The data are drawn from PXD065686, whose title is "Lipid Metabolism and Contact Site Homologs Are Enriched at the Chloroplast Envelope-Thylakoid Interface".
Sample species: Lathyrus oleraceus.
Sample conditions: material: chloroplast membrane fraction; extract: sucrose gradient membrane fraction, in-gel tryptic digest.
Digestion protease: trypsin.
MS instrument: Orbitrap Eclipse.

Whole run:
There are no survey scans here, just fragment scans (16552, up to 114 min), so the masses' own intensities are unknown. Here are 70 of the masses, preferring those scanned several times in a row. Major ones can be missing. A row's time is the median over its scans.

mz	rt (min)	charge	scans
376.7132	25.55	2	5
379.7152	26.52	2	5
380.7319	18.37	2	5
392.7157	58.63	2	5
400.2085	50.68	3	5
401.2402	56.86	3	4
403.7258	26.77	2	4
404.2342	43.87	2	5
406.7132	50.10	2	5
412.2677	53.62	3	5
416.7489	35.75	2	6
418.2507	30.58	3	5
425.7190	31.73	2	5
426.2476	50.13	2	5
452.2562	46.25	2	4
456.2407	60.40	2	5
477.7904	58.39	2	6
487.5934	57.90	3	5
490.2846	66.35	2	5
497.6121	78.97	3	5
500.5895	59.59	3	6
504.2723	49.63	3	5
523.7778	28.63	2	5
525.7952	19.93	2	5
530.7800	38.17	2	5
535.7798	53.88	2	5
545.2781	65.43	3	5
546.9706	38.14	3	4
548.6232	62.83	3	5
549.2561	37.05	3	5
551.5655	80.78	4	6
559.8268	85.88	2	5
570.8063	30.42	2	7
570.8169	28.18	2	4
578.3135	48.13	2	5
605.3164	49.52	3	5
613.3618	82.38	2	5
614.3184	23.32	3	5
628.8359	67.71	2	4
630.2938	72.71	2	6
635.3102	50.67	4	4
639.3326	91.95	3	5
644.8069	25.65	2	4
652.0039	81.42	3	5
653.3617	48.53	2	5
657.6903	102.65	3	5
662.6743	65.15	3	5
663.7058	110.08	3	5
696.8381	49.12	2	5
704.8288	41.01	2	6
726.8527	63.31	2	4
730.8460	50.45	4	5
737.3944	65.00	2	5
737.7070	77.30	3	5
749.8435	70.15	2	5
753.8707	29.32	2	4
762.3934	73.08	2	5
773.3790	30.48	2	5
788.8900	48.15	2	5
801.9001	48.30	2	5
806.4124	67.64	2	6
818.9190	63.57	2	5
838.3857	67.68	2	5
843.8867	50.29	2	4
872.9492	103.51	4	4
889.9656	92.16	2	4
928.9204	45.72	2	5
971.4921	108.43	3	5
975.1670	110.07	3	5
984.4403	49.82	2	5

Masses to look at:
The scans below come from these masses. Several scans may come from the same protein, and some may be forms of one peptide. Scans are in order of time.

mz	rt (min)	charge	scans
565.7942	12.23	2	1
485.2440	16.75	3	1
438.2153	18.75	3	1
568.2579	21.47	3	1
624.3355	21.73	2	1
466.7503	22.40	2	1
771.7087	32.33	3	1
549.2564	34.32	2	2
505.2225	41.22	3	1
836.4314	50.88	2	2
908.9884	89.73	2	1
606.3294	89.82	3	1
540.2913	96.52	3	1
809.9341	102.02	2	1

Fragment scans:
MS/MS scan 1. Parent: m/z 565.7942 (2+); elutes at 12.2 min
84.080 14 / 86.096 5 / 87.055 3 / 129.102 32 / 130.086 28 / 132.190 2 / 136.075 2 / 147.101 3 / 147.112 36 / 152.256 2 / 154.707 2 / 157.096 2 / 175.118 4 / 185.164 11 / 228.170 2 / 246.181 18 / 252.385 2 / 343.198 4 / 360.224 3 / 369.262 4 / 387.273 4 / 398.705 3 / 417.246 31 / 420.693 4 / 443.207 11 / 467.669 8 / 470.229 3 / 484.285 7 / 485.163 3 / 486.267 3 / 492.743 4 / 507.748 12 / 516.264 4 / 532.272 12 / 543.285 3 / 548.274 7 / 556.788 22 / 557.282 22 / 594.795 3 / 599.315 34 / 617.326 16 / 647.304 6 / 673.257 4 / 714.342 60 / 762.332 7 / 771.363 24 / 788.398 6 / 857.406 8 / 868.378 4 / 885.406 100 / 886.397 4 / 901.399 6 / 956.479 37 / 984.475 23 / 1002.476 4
Peak assignments: 147.112: y1 +K | 246.181: y2 +V | 360.224: y3 +N | 417.246: y4 +G | 532.272: y5 +N[+0.9840] | 647.304: y6 +D | 762.332: y7 +D | 516.264: y9(2+) +IR | 369.262: b3 +VIR | 484.285: b4 +D | 599.315: b5 +D | 714.342: b6 +N[+0.9840] | 771.363: b7 +G | 885.406: b8 +N | 443.207: b8(2+) | 984.475: b9 +V | 492.743: b9(2+) | 129.102: y1-H2O | 130.086: y1-NH3 | 228.170: y2-H2O | 343.198: y3-NH3 | 901.399: y8-NH3 | 507.748: y9-NH3(2+) | 868.378: b8-NH3 | 185.164: a2 | 857.406: a8 | 956.479: a9 | 556.788: prec-H2O(2+) | 557.282: prec-NH3(2+) | 84.080: K-NH3 immonium | 86.096: L/I immonium | 87.055: N immonium
Best match: VIRDDN[+0.9840]GNVK, confident

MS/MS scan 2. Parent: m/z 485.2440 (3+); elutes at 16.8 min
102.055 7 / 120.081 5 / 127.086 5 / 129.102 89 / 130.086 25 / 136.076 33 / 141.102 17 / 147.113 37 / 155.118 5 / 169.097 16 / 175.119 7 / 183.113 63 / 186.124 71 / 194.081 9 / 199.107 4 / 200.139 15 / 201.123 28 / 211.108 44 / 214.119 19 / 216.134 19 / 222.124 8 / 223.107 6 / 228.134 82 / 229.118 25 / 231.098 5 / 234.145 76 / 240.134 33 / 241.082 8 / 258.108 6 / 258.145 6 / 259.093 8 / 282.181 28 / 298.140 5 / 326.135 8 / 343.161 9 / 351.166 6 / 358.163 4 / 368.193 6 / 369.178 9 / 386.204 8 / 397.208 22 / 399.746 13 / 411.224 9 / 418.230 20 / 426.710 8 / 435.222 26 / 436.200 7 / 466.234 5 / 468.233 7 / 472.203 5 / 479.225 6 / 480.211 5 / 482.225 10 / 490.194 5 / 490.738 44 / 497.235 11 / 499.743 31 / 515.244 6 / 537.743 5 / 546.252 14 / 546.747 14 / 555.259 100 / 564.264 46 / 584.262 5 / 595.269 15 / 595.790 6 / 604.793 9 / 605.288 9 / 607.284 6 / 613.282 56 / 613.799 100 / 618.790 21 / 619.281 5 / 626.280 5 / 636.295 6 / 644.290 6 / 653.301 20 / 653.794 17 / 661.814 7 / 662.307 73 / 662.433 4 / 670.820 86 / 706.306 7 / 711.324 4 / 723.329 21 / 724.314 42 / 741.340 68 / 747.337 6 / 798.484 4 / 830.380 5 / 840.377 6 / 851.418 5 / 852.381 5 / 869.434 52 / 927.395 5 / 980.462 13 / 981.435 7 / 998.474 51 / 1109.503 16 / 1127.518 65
Peak assignments: 147.113: y1 +K | 234.145: y2 +S | 397.208: y3 +Y | 199.107: y3(2+) | 613.282: y5 +ES | 741.340: y6 +Q | 869.434: y7 +K | 435.222: y7(2+) | 998.474: y8 +E | 499.743: y8(2+) | 1127.518: y9 +E | 564.264: y9(2+) | 613.799: y10(2+) +V | 670.820: y11(2+) +N | 228.134: b2 +LN | 129.102: y1-H2O | 130.086: y1-NH3 | 216.134: y2-H2O | 466.234: y4-H2O | 595.269: y5-H2O | 298.140: y5-H2O(2+) | 723.329: y6-H2O | 724.314: y6-NH3 | 851.418: y7-H2O | 426.710: y7-NH3(2+) | 980.462: y8-H2O | 490.738: y8-H2O(2+) | 1109.503: y9-H2O | 555.259: y9-H2O(2+) | 604.793: y10-H2O(2+) | 605.288: y10-NH3(2+) | 661.814: y11-H2O(2+) | 662.307: y11-NH3(2+) | 211.108: b2-NH3 | 200.139: a2 | 186.124: NV-CO internal | 201.123: VE-CO internal | 214.119: NV internal | 229.118: VE internal | 231.098: EE-CO internal | 240.134: EK-H2O internal | 241.082: EE-H2O internal | 258.108: QE internal | 258.145: EK internal | 259.093: EE internal | 343.161: NVE internal | 358.163: VEE internal | 368.193: EKQ-H2O internal | 386.204: EKQ internal | 472.203: NVEE internal | 515.244: EEKQ internal | 102.055: E immonium | 136.076: Y immonium
Best match: LNVEEKQESYSK, confident

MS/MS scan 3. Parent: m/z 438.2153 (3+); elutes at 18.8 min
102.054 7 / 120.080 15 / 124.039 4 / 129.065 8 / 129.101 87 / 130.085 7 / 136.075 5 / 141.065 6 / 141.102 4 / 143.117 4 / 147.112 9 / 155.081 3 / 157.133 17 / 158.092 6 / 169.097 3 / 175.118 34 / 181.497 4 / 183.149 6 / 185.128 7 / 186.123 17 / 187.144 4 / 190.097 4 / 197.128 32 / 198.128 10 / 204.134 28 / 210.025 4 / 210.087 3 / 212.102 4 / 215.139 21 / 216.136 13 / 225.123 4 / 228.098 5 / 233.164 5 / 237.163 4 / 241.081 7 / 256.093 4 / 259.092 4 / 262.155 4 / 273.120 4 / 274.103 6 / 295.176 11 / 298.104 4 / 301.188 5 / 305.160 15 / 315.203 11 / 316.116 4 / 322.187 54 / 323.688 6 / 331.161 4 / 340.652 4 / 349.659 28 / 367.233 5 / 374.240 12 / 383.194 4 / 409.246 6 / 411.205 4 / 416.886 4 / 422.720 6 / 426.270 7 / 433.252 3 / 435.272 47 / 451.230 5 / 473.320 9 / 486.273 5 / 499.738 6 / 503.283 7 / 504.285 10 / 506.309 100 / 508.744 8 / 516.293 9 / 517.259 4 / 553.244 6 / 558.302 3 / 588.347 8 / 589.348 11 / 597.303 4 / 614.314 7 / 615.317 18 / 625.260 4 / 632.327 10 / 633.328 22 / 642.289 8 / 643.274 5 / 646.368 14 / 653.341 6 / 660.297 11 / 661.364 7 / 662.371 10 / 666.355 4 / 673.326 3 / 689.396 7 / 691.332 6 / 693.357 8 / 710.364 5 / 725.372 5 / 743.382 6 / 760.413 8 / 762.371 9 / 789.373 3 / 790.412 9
Peak assignments: 175.118: y1 +R | 322.187: y2 +F | 435.272: y3 +I | 506.309: y4 +A | 653.341: y5 +M[+15.9949] | 710.364: y6 +G | 216.136: b2 +SK | 331.161: b3 +D | 660.297: b7 | 158.092: y1-NH3 | 305.160: y2-NH3 | 589.348: y5-CH4SO | 646.368: y6-CH4SO | 760.413: y7-CH4SO | 642.289: b7-H2O | 643.274: b7-NH3 | 416.886: prec-CH4SO(3+) | 256.093: DGT-H2O internal | 273.120: GTN internal | 274.103: DGT internal | 120.080: F immonium
Best match: SKDGTNGM[+15.9949]AIFR, confident

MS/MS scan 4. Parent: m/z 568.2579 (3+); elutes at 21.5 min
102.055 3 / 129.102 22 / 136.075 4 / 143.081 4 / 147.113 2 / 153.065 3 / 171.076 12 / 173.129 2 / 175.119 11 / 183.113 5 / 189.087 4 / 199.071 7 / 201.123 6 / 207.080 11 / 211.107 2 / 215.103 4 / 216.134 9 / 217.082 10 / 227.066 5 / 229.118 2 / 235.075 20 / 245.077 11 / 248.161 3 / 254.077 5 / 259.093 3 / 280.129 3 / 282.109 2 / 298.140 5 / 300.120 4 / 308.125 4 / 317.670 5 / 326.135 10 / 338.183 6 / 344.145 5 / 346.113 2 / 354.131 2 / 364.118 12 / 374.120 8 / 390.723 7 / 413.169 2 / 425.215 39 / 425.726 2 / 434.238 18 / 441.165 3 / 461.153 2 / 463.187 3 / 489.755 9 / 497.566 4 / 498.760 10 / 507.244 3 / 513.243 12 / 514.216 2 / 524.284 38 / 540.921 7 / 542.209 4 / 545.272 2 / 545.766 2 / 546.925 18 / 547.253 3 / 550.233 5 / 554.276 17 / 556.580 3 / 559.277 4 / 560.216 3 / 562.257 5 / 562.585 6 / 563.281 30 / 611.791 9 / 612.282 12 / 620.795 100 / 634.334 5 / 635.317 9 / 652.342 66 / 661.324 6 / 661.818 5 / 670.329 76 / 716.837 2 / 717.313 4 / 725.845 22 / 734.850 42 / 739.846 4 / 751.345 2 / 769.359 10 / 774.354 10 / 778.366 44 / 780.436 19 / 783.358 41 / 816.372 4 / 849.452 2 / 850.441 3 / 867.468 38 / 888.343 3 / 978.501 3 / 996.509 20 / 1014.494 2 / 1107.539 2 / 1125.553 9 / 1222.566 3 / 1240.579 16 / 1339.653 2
Peak assignments: 175.119: y1 +R | 338.183: y2 +Y | 425.215: y3 +S | 524.284: y4 +V | 652.342: y5 +Q | 780.436: y6 +K | 390.723: y6(2+) | 867.468: y7 +S | 434.238: y7(2+) | 996.509: y8 +E | 498.760: y8(2+) | 1125.553: y9 +E | 563.281: y9(2+) | 1240.579: y10 +D | 620.795: y10(2+) | 1339.653: y11 +V | 670.329: y11(2+) | 734.850: y12(2+) +E | 778.366: y13(2+) +S | 235.075: b2 +M[+15.9949]S | 364.118: b3 +E | 463.187: b4 +V | 634.334: y5-H2O | 635.317: y5-NH3 | 317.670: y5-H2O(2+) | 849.452: y7-H2O | 850.441: y7-NH3 | 425.726: y7-NH3(2+) | 978.501: y8-H2O | 489.755: y8-H2O(2+) | 1107.539: y9-H2O | 554.276: y9-H2O(2+) | 1222.566: y10-H2O | 611.791: y10-H2O(2+) | 612.282: y10-NH3(2+) | 661.324: y11-H2O(2+) | 661.818: y11-NH3(2+) | 725.845: y12-H2O(2+) | 769.359: y13-H2O(2+) | 171.076: b2-CH4SO | 300.120: b3-CH4SO | 514.216: b5-CH4SO | 207.080: a2 | 546.925: prec-CH4SO(3+) | 562.257: prec-H2O(3+) | 562.585: prec-NH3(3+) | 189.087: SE-CO internal | 199.071: SE-H2O internal | 201.123: EV-CO internal | 211.107: EV-H2O internal | 215.103: VD internal | 216.134: SK internal | 217.082: SE internal | 227.066: DE-H2O internal | 229.118: EV internal | 245.077: DE internal | 259.093: EE internal | 326.135: EVD-H2O internal | 344.145: EVD internal | 374.120: DEE internal | 461.153: DEES internal | 102.055: E immonium | 136.075: Y immonium
Best match: M[+15.9949]SEVDEESKQVSYR, confident

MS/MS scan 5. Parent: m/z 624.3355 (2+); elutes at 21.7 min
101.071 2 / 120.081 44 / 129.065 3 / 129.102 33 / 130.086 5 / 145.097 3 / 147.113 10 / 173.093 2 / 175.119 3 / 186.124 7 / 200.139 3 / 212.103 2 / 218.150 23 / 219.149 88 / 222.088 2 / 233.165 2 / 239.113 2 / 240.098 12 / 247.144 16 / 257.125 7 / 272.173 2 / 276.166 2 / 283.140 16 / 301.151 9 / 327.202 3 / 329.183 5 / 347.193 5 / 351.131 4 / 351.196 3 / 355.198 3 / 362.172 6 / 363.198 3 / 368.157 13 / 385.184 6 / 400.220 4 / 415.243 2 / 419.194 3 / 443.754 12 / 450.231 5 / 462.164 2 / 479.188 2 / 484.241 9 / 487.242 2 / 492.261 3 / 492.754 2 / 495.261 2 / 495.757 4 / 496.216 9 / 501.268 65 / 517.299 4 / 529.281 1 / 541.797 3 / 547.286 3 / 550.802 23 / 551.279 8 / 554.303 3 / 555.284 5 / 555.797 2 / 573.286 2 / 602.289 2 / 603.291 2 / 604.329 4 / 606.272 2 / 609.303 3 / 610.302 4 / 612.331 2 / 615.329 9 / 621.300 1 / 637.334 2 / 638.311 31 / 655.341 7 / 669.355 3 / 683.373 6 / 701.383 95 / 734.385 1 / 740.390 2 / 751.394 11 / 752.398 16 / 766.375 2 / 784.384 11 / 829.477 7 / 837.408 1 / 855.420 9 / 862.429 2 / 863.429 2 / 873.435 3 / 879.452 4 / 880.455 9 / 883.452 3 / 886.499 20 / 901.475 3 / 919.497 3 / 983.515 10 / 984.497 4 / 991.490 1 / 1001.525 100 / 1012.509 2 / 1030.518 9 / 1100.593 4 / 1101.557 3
Peak assignments: 147.113: y1 +K | 218.150: y2 +A | 347.193: y3 +E | 517.299: y5 +GI | 604.329: y6 +S | 701.383: y7 +P | 351.196: y7(2+) | 829.477: y8 +K | 415.243: y8(2+) | 886.499: y9 +G | 443.754: y9(2+) | 1001.525: y10 +N[+0.9840] | 501.268: y10(2+) | 1100.593: y11 +V | 550.802: y11(2+) | 247.144: b2 +FV | 362.172: b3 +N[+0.9840] | 419.194: b4 +G | 547.286: b5 +K | 901.475: b9 | 1030.518: b10 +E | 1101.557: b11 +A | 551.279: b11(2+) | 129.102: y1-H2O | 130.086: y1-NH3 | 200.139: y2-H2O | 329.183: y3-H2O | 683.373: y7-H2O | 983.515: y10-H2O | 984.497: y10-NH3 | 492.261: y10-H2O(2+) | 492.754: y10-NH3(2+) | 541.797: y11-H2O(2+) | 529.281: b5-H2O | 1012.509: b10-H2O | 219.149: a2 | 615.329: prec-H2O(2+) | 186.124: GK internal | 301.151: N[+0.9840]GK internal | 355.198: PSGI internal | 400.220: VN[+0.9840]GK internal | 484.241: PSGIE internal | 120.081: F immonium
Best match: FVN[+0.9840]GKPSGIEAK, confident

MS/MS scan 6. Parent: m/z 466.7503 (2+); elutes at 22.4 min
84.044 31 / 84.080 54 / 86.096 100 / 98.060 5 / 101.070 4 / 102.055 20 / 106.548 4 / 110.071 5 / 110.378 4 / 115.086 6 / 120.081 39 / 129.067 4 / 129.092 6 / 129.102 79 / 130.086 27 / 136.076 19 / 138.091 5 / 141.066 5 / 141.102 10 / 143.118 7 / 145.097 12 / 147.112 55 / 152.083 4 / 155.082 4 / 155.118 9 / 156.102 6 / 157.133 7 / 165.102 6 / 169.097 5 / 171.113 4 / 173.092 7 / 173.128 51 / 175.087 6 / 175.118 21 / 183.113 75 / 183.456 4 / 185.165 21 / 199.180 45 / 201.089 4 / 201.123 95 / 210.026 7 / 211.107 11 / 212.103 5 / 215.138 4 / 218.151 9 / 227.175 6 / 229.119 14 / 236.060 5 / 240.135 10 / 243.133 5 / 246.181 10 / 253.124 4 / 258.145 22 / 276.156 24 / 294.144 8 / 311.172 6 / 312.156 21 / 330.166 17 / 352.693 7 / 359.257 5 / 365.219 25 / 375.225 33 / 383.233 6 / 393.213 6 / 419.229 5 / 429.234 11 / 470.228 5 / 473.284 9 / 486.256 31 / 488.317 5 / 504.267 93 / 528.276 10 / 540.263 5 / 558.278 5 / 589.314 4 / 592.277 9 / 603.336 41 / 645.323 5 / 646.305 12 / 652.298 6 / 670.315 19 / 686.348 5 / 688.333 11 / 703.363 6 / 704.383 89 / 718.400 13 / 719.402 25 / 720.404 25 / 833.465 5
Peak assignments: 147.112: y1 +K | 276.156: y2 +E | 375.225: y3 +V | 504.267: y4 +E | 603.336: y5 +V | 704.383: y6 +T | 352.693: y6(2+) | 229.119: b2 +EV | 330.166: b3 +T | 429.234: b4 +V | 558.278: b5 +E | 129.102: y1-H2O | 130.086: y1-NH3 | 258.145: y2-H2O | 486.256: y4-H2O | 211.107: b2-H2O | 312.156: b3-H2O | 540.263: b5-H2O | 102.055: a1 | 201.123: a2 | 84.044: E-H2O immonium | 84.080: K-NH3 immonium
Best match: EVTVEVEK, confident

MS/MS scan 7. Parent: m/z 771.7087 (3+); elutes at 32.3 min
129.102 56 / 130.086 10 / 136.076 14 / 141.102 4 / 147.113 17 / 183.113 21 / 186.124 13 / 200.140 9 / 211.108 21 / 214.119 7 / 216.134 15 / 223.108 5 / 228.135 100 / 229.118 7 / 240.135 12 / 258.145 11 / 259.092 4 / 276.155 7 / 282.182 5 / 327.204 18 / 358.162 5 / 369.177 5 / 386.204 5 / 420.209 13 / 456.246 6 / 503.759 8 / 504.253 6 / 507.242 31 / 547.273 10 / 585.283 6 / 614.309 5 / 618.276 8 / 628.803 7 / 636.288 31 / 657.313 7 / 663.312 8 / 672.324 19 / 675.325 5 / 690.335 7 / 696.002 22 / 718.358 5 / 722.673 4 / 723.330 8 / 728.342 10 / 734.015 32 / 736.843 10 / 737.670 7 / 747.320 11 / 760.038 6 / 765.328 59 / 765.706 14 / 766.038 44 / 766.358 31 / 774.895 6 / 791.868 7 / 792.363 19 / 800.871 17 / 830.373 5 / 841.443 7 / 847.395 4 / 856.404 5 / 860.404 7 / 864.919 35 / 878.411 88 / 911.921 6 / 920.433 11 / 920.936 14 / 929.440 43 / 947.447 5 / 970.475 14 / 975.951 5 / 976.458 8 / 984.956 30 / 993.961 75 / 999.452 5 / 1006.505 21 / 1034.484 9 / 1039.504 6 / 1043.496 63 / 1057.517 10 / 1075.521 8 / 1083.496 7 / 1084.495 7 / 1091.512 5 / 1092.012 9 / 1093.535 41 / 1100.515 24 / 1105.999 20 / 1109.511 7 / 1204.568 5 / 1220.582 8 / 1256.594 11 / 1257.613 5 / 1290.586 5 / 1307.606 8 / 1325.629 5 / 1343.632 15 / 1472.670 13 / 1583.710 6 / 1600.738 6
Compared with scan 2, this peptide measures about 859.39 Da heavier. The peaks in common include that scan's b2 and y1. Moved by the same mass, divided by the ion's charge: that scan's y2 to 1093.535 (y10 here), y3 to 1256.594 (y11 here), y3(2+) to 628.803 (y11(2+) here), y5 to 1472.670 (y13 here), y6 to 1600.738 (y14 here).
Peak assignments: 147.113: y1 +K | 276.155: y2 +E | 420.209: y4 +GS | 507.242: y5 +S | 636.288: y6 +E | 765.328: y7 +E | 878.411: y8 +L | 1006.505: y9 +K | 503.759: y9(2+) | 1093.535: y10 +S | 547.273: y10(2+) | 1256.594: y11 +Y | 628.803: y11(2+) | 1343.632: y12 +S | 672.324: y12(2+) | 1472.670: y13 +E | 736.843: y13(2+) | 1600.738: y14 +Q | 800.871: y14(2+) | 864.919: y15(2+) +K | 929.440: y16(2+) +E | 993.961: y17(2+) +E | 1043.496: y18(2+) +V | 696.002: y18(3+) | 1100.515: y19(2+) +N | 734.015: y19(3+) | 228.135: b2 +LN | 327.204: b3 +V | 456.246: b4 +E | 585.283: b5 +E | 841.443: b7 +KQ | 970.475: b8 +E | 1057.517: b9 +S | 1220.582: b10 +Y | 1307.606: b11 +S | 718.358: b12(2+) +K | 774.895: b13(2+) +L | 947.447: b16(2+) +EES | 129.102: y1-H2O | 130.086: y1-NH3 | 258.145: y2-H2O | 618.276: y6-H2O | 747.320: y7-H2O | 860.404: y8-H2O | 1075.521: y10-H2O | 1325.629: y12-H2O | 663.312: y12-H2O(2+) | 1583.710: y14-NH3 | 791.868: y14-H2O(2+) | 792.363: y14-NH3(2+) | 856.404: y15-NH3(2+) | 920.433: y16-H2O(2+) | 920.936: y16-NH3(2+) | 984.956: y17-H2O(2+) | 1034.484: y18-H2O(2+) | 1091.512: y19-H2O(2+) | 1092.012: y19-NH3(2+) | 211.108: b2-NH3 | 1039.504: b9-H2O | 1290.586: b11-NH3 | 200.140: a2 | 765.706: prec-H2O(3+) | 766.038: prec-NH3(3+) | 186.124: NV-CO internal | 214.119: NV internal | 216.134: SK internal | 229.118: VE internal | 259.092: EE internal | 358.162: VEE internal | 386.204: EKQ internal | 136.076: Y immonium
Best match: LNVEEKQESYSKLEESGSEK, confident

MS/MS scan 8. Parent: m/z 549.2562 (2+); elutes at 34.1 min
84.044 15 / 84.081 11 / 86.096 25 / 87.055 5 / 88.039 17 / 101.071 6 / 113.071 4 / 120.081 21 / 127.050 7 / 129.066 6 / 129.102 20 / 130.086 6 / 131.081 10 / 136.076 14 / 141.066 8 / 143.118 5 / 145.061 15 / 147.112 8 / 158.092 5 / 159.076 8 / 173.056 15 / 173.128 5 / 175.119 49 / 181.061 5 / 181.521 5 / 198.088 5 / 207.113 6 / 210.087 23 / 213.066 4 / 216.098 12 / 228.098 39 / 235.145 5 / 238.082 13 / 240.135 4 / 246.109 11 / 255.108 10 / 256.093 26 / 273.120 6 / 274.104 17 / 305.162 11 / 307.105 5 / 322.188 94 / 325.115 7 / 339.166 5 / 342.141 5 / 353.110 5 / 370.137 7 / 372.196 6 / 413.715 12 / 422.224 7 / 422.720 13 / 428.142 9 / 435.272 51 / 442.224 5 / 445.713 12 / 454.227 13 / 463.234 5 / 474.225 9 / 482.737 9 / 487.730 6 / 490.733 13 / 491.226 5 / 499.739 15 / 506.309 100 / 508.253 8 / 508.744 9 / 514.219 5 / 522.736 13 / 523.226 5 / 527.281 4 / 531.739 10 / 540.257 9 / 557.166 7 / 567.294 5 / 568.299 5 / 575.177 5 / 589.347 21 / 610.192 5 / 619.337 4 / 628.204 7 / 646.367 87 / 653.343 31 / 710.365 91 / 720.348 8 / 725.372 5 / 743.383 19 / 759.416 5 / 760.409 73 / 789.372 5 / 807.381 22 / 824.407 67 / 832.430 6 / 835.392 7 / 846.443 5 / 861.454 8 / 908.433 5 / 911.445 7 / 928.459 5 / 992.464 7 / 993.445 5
Relative to scan 3, this peptide measures about 215.13 Da lighter. Recurring here: scan 3's y1, y2, y3, y4, y5 and y6.
Peak assignments: 175.119: y1 +R | 322.188: y2 +F | 435.272: y3 +I | 506.309: y4 +A | 653.343: y5 +M[+15.9949] | 710.365: y6 +G | 824.407: y7 +N | 463.234: y8(2+) +T | 173.056: b2 +DG | 274.104: b3 +T | 158.092: y1-NH3 | 305.162: y2-NH3 | 589.347: y5-CH4SO | 646.367: y6-CH4SO | 760.409: y7-CH4SO | 807.381: y7-NH3 | 861.454: y8-CH4SO | 908.433: y8-NH3 | 454.227: y8-H2O(2+) | 482.737: y9-H2O(2+) | 256.093: b3-H2O | 370.137: b4-H2O | 428.142: b5-NH3 | 575.177: b6-NH3 | 88.039: a1 | 145.061: a2 | 246.109: a3 | 131.081: GT-CO internal | 141.066: GT-H2O internal | 159.076: GT internal | 198.088: TN-H2O internal | 216.098: TN internal | 255.108: GTN-H2O internal | 273.120: GTN internal | 86.096: L/I immonium | 87.055: N immonium | 120.081: F immonium
Best match: DGTNGM[+15.9949]AIFR, confident

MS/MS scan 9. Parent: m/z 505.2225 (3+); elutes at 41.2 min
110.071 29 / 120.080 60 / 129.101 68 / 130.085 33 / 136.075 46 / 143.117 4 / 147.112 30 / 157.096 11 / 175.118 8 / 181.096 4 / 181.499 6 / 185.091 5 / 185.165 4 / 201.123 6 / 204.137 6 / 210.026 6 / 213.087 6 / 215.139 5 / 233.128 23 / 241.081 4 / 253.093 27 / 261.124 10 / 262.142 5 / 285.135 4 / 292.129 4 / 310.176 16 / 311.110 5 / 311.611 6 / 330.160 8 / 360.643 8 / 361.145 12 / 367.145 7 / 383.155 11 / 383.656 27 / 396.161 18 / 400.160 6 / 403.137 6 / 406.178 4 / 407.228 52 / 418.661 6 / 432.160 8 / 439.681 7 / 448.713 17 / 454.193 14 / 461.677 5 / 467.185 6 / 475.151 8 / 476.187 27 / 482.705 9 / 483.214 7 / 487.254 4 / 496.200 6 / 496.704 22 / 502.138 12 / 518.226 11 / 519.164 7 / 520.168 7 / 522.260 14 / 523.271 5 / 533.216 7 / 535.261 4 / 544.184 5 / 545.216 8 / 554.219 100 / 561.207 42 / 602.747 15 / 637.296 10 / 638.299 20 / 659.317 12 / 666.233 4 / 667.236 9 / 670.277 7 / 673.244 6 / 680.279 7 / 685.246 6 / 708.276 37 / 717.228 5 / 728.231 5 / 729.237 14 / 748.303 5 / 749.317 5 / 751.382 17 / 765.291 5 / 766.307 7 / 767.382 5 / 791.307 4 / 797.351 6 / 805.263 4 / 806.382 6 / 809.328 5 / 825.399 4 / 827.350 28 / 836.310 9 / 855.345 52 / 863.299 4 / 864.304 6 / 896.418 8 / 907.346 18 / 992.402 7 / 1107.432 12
Peak assignments: 147.112: y1 +K | 310.176: y2 +Y | 407.228: y3 +P | 522.260: y4 +D | 659.317: y5 +H | 330.160: y5(2+) | 806.382: y6 +F | 432.160: b3 +DRC[+57.0215] | 561.207: b4 +E | 708.276: b5 +F | 855.345: b6 +F | 992.402: b7 +H | 496.704: b7(2+) | 1107.432: b8 +D | 554.219: b8(2+) | 602.747: b9(2+) +P | 129.101: y1-H2O | 130.085: y1-NH3 | 544.184: b4-NH3 | 545.216: b8-H2O(2+) | 533.216: a4 | 680.279: a5 | 827.350: a6 | 185.091: DP-CO internal | 213.087: DP internal | 233.128: PY-CO internal | 253.093: HD internal | 261.124: PY internal | 285.135: FH internal | 400.160: FHD internal | 110.071: H immonium | 120.080: F immonium | 136.075: Y immonium
Best match: DRC[+57.0215]EFFHDPYK, confident

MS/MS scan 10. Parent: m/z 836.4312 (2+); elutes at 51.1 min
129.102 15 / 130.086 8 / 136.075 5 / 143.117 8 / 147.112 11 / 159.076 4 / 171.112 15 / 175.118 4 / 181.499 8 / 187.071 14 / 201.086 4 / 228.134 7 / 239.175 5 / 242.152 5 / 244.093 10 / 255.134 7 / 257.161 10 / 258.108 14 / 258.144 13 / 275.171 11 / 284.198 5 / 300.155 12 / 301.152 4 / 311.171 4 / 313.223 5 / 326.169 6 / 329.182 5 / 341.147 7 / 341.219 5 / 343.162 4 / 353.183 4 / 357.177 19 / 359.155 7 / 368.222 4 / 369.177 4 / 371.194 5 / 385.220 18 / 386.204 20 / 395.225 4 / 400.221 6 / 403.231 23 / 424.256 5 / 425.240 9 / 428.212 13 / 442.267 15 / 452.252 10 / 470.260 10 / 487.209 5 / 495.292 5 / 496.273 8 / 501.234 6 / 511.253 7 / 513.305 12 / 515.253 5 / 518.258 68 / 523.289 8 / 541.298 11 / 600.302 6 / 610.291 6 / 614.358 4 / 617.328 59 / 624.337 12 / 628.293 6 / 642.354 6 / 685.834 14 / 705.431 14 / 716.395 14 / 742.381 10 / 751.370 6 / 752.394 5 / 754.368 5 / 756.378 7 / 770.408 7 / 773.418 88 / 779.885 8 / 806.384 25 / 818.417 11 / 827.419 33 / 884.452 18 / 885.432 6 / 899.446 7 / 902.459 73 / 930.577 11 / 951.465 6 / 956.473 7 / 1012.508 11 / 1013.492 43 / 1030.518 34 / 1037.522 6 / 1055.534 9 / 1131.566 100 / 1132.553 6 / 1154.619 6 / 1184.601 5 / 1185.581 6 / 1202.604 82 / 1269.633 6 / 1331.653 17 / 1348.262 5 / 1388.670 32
Peak assignments: 147.112: y1 +K | 275.171: y2 +Q | 403.231: y3 +Q | 518.258: y4 +D | 617.328: y5 +V | 716.395: y6 +V | 773.418: y7 +G | 902.459: y8 +E | 1030.518: y9 +Q | 1131.566: y10 +T | 1202.604: y11 +A | 1331.653: y12 +E | 1388.670: y13 +G | 751.370: y14(2+) +L | 779.885: y15(2+) +G | 171.112: b2 +LG | 284.198: b3 +L | 341.219: b4 +G | 470.260: b5 +E | 541.298: b6 +A | 642.354: b7 +T | 770.408: b8 +Q | 899.446: b9 +E | 956.473: b10 +G | 1055.534: b11 +V | 1154.619: b12 +V | 1269.633: b13 +D | 129.102: y1-H2O | 130.086: y1-NH3 | 257.161: y2-H2O | 258.144: y2-NH3 | 385.220: y3-H2O | 386.204: y3-NH3 | 501.234: y4-NH3 | 600.302: y5-NH3 | 884.452: y8-H2O | 885.432: y8-NH3 | 1012.508: y9-H2O | 1013.492: y9-NH3 | 1184.601: y11-H2O | 1185.581: y11-NH3 | 685.834: y13-H2O(2+) | 742.381: y14-H2O(2+) | 452.252: b5-H2O | 523.289: b6-H2O | 624.337: b7-H2O | 752.394: b8-H2O | 1037.522: b11-H2O | 143.117: a2 | 313.223: a4 | 442.267: a5 | 513.305: a6 | 827.419: prec-H2O(2+) | 159.076: GE-CO internal | 187.071: GE internal | 201.086: EA internal | 228.134: GLG internal | 244.093: DQ internal | 258.108: QE internal | 300.155: LGE internal | 301.152: ATQ internal | 341.147: TQE-H2O internal | 343.162: VDQ internal | 357.177: GLGE internal | 359.155: TQE internal | 371.194: LGEA internal
Best match: LGLGEATQEGVVDQQK, confident

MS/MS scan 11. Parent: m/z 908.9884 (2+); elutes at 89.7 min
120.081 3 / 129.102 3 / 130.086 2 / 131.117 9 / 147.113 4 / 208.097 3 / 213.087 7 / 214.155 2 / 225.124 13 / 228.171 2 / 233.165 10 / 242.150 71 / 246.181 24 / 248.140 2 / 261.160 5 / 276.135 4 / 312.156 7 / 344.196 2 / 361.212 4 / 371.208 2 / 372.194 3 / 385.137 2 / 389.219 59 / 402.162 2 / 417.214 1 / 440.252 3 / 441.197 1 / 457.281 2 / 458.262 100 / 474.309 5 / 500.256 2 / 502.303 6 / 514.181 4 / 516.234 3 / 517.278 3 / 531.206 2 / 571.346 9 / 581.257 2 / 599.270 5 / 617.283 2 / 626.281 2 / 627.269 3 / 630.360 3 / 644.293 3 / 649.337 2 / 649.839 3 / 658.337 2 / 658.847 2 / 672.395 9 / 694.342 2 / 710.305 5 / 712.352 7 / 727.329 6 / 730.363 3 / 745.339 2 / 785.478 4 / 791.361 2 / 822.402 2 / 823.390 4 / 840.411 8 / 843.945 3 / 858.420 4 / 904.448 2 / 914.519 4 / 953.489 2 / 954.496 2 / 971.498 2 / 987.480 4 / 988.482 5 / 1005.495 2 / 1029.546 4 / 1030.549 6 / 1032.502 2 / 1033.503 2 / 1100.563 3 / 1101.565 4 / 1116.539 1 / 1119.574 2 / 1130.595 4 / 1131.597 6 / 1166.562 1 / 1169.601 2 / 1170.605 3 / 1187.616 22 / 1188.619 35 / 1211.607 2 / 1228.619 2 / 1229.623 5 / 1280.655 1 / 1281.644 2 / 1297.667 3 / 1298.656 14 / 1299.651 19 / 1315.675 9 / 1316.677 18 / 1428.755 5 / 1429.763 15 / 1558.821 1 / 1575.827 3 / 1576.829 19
Peak assignments: 147.113: y1 +K | 246.181: y2 +V | 361.212: y3 +D | 458.262: y4 +P | 571.346: y5 +I | 672.395: y6 +T | 785.478: y7 +L | 914.519: y8 +E | 1029.546: y9 +D | 1130.595: y10 +T | 1187.616: y11 +G | 1315.675: y12 +Q | 658.337: y12(2+) | 1428.755: y13 +I | 1575.827: y14 +F | 242.150: b2 +IQ | 389.219: b3 +F | 502.303: b4 +I | 630.360: b5 +Q | 1032.502: b9 | 129.102: y1-H2O | 130.086: y1-NH3 | 228.171: y2-H2O | 440.252: y4-H2O | 1169.601: y11-H2O | 1297.667: y12-H2O | 1298.656: y12-NH3 | 649.337: y12-H2O(2+) | 225.124: b2-NH3 | 371.208: b3-H2O | 372.194: b3-NH3 | 1228.619: b11-H2O | 214.155: a2 | 474.309: a4 | 213.087: PD internal | 233.165: FI-CO internal | 248.140: QF-CO internal | 261.160: FI internal | 276.135: QF internal | 312.156: PDV internal | 402.162: QGTD internal | 517.278: QFIQ internal | 120.081: F immonium | 649.839: y12-H2O(2+) M+1 | 1033.503: b9 M+1 | 1131.597: y10 M+1 | 1299.651: y12-NH3 M+1
Best match: IQFIQGTDELTIPDVK, confident

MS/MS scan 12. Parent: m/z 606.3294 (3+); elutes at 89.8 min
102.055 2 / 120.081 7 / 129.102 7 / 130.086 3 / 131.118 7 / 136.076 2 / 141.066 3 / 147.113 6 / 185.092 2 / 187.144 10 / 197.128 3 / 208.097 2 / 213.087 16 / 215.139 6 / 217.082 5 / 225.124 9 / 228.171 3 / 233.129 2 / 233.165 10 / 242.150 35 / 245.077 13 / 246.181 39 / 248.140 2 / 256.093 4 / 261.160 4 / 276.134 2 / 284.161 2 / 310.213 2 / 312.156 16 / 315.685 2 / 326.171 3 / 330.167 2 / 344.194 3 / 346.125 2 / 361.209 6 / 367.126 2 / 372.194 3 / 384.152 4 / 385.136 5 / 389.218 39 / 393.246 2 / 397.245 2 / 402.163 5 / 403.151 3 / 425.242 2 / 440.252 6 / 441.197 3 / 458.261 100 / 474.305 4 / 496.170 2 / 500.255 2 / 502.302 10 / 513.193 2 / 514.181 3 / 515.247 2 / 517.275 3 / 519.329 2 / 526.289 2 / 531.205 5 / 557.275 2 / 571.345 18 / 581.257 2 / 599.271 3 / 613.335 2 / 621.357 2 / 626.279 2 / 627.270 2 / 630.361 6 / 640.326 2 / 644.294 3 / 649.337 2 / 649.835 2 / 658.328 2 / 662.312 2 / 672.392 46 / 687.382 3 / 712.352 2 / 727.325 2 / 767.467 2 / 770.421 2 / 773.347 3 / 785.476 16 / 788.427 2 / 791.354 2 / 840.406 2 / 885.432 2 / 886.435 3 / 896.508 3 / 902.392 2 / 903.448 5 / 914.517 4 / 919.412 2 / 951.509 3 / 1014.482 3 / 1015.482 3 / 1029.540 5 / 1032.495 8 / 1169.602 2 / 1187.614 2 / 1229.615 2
The same neutral mass as scan 11, in a different charge state and at about the same time. Shared peaks include scan 11's y3, y4, y5, y6, y7, y8, y9 and y11.
Peak assignments: 147.113: y1 +K | 246.181: y2 +V | 361.209: y3 +D | 458.261: y4 +P | 571.345: y5 +I | 672.392: y6 +T | 785.476: y7 +L | 393.246: y7(2+) | 914.517: y8 +E | 1029.540: y9 +D | 1187.614: y11 +GT | 242.150: b2 +IQ | 389.218: b3 +F | 502.302: b4 +I | 630.361: b5 +Q | 687.382: b6 +G | 788.427: b7 +T | 903.448: b8 +D | 1032.495: b9 +E | 129.102: y1-H2O | 130.086: y1-NH3 | 228.171: y2-H2O | 440.252: y4-H2O | 767.467: y7-H2O | 896.508: y8-H2O | 1169.602: y11-H2O | 649.337: y12-H2O(2+) | 225.124: b2-NH3 | 372.194: b3-NH3 | 613.335: b5-NH3 | 770.421: b7-H2O | 886.435: b8-NH3 | 1014.482: b9-H2O | 1229.615: b11-NH3 | 474.305: a4 | 185.092: PD-CO internal | 187.144: LT-CO internal | 197.128: LT-H2O internal | 213.087: PD internal | 215.139: LT internal | 217.082: TD internal | 233.165: FI-CO internal | 245.077: DE internal | 248.140: QF-CO internal | 261.160: FI internal | 276.134: QF internal | 312.156: PDV internal | 326.171: IPD internal | 346.125: TDE internal | 402.163: QGTD internal | 425.242: IPDV internal | 517.275: QFIQ internal | 102.055: E immonium | 120.081: F immonium | 649.835: y12-H2O(2+) M+1 | 1015.482: b9-H2O M+1
Best match: IQFIQGTDELTIPDVK, confident

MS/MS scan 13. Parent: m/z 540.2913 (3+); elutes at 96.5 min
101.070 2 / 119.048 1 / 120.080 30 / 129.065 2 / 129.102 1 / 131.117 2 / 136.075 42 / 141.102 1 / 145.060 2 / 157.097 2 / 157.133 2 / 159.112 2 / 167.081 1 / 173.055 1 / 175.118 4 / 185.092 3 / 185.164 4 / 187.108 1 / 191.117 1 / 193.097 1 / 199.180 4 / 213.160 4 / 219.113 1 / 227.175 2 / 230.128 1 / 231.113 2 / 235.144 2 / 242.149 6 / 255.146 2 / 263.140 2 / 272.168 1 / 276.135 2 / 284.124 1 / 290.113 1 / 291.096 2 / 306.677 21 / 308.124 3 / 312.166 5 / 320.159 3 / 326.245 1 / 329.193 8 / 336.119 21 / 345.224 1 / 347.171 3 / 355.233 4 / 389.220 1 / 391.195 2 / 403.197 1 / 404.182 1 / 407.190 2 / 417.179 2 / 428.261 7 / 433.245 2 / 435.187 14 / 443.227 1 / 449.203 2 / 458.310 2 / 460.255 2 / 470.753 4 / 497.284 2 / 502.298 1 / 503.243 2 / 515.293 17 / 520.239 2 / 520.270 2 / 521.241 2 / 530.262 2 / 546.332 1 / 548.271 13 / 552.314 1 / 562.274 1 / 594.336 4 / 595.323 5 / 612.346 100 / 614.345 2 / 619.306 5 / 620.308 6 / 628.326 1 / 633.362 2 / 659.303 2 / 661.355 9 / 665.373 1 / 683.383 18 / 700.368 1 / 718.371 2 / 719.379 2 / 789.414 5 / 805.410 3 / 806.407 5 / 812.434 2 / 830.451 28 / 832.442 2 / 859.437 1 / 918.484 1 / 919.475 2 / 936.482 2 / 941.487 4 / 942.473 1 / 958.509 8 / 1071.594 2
Peak assignments: 175.118: y1 +R | 272.168: y2 +P | 329.193: y3 +G | 428.261: y4 +V | 515.293: y5 +S | 612.346: y6 +P | 306.677: y6(2+) | 683.383: y7 +A | 830.451: y8 +F | 958.509: y9 +Q | 1071.594: y10 +L | 173.055: b2 +DG | 336.119: b3 +Y | 435.187: b4 +V | 548.271: b5 +L | 661.355: b6 +L | 789.414: b7 +Q | 936.482: b8 +F | 255.146: y2-NH3 | 312.166: y3-NH3 | 497.284: y5-H2O | 594.336: y6-H2O | 595.323: y6-NH3 | 665.373: y7-H2O | 812.434: y8-H2O | 941.487: y9-NH3 | 470.753: y9-H2O(2+) | 417.179: b4-H2O | 530.262: b5-H2O | 145.060: a2 | 308.124: a3 | 407.190: a4 | 633.362: a6 | 129.102: VG-CO internal | 157.097: VG internal | 167.081: PS-H2O internal | 185.092: PS internal | 185.164: VL-CO internal | 191.117: FA-CO internal | 199.180: LL-CO internal | 213.160: VL internal | 219.113: FA internal | 227.175: LL internal | 235.144: YV-CO internal | 242.149: LQ internal | 263.140: YV internal | 276.135: QF internal | 320.159: GYV internal | 326.245: VLL internal | 347.171: QFA internal | 355.233: LLQ internal | 389.220: LQF internal | 403.197: FAPS internal | 433.245: GYVL internal | 460.255: LQFA internal | 502.298: LLQF internal | 101.070: Q immonium | 120.080: F immonium | 136.075: Y immonium
Best match: DGYVLLQFAPSVGPR, confident
Likely co-fragmented peptide: VSALEQALSVVESER (3+, m/z 539.62): 187.108: b2 | 391.195: y3 | 520.239: y4 | 619.306: y5 | 628.326: b6 | 718.371: y6 | 805.410: y7 | 918.484: y8

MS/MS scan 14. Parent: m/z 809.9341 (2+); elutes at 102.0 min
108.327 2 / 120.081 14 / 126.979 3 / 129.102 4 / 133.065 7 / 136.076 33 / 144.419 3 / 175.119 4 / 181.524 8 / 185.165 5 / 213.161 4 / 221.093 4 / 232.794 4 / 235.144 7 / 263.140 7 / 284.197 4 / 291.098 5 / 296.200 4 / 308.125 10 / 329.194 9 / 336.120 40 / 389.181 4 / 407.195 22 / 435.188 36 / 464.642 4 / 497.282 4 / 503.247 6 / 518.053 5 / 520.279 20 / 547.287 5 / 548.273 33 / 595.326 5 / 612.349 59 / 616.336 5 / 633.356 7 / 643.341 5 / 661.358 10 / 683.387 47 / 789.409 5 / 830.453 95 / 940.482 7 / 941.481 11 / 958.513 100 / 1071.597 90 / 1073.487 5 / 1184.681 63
The same neutral mass as scan 13, in a different charge state, but 6 min later. The peaks in common include that scan's b7, y1, y3, y6, y7, y8, y9 and y10.
Peak assignments: 175.119: y1 +R | 329.194: y3 +GP | 612.349: y6 +PSV | 683.387: y7 +A | 830.453: y8 +F | 958.513: y9 +Q | 1071.597: y10 +L | 1184.681: y11 +L | 336.120: b3 +DGY | 435.188: b4 +V | 548.273: b5 +L | 661.358: b6 +L | 789.409: b7 +Q | 497.282: y5-H2O | 595.326: y6-NH3 | 941.481: y9-NH3 | 643.341: b6-H2O | 308.125: a3 | 407.195: a4 | 520.279: a5 | 185.165: VL-CO internal | 213.161: VL internal | 221.093: GY internal | 235.144: YV-CO internal | 263.140: YV internal | 120.081: F immonium | 136.076: Y immonium
Best match: DGYVLLQFAPSVGPR, confident

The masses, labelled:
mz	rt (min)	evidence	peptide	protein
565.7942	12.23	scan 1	VIRDDN[+0.9840]GNVK	HSP70
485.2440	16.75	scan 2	LNVEEKQESYSK	FAX1
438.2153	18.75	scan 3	SKDGTNGM[+15.9949]AIFR	Photosystem II reaction center Psb28 protein (A0A9D5A4L6)
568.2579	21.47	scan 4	M[+15.9949]SEVDEESKQVSYR	HSP70
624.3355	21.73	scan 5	FVN[+0.9840]GKPSGIEAK	Photosystem II reaction center Psb28 protein (A0A9D5A4L6)
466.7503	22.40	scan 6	EVTVEVEK	adenylate kinase (A0A9D5AS10)
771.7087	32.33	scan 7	LNVEEKQESYSKLEESGSEK	FAX1
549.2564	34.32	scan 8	DGTNGM[+15.9949]AIFR	Photosystem II reaction center Psb28 protein (A0A9D5A4L6)
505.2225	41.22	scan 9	DRC[+57.0215]EFFHDPYK	Single-stranded DNA-binding protein WHY1, chloroplastic (A0A9D4XJA7)
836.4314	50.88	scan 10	LGLGEATQEGVVDQQK	FAX1
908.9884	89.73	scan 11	IQFIQGTDELTIPDVK	Photosystem II reaction center Psb28 protein (A0A9D5A4L6)
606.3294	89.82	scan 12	IQFIQGTDELTIPDVK	Photosystem II reaction center Psb28 protein (A0A9D5A4L6)
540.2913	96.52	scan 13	DGYVLLQFAPSVGPR	Single-stranded DNA-binding protein WHY1, chloroplastic (A0A9D4XJA7)
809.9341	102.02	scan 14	DGYVLLQFAPSVGPR	Single-stranded DNA-binding protein WHY1, chloroplastic (A0A9D4XJA7)

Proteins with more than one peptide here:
- Scans 1 and 4: 2 peptides of Stromal 70 kDa heat shock-related protein, chloroplastic (HSP70, Q02028). These scans cover residues 143-166 of its 706 residues.
- Scans 2, 7 and 10: 3 peptides of Plastid inner envelope membrane protein (FAX1, A0A0B4R6Z8). These scans cover residues 68-103 of its 232 residues.
- Scans 3, 5, 8, 11 and 12: 4 peptides of Photosystem II reaction center Psb28 protein (KIW84_061754, A0A9D5A4L6). These scans cover residues 75-90, 94-105 and 142-153 of its 183 residues.
- Scans 9, 13 and 14: 2 peptides of Single-stranded DNA-binding protein WHY1, chloroplastic (KIW84_043919, A0A9D4XJA7). These scans cover residues 119-133 and 160-170 of its 270 residues.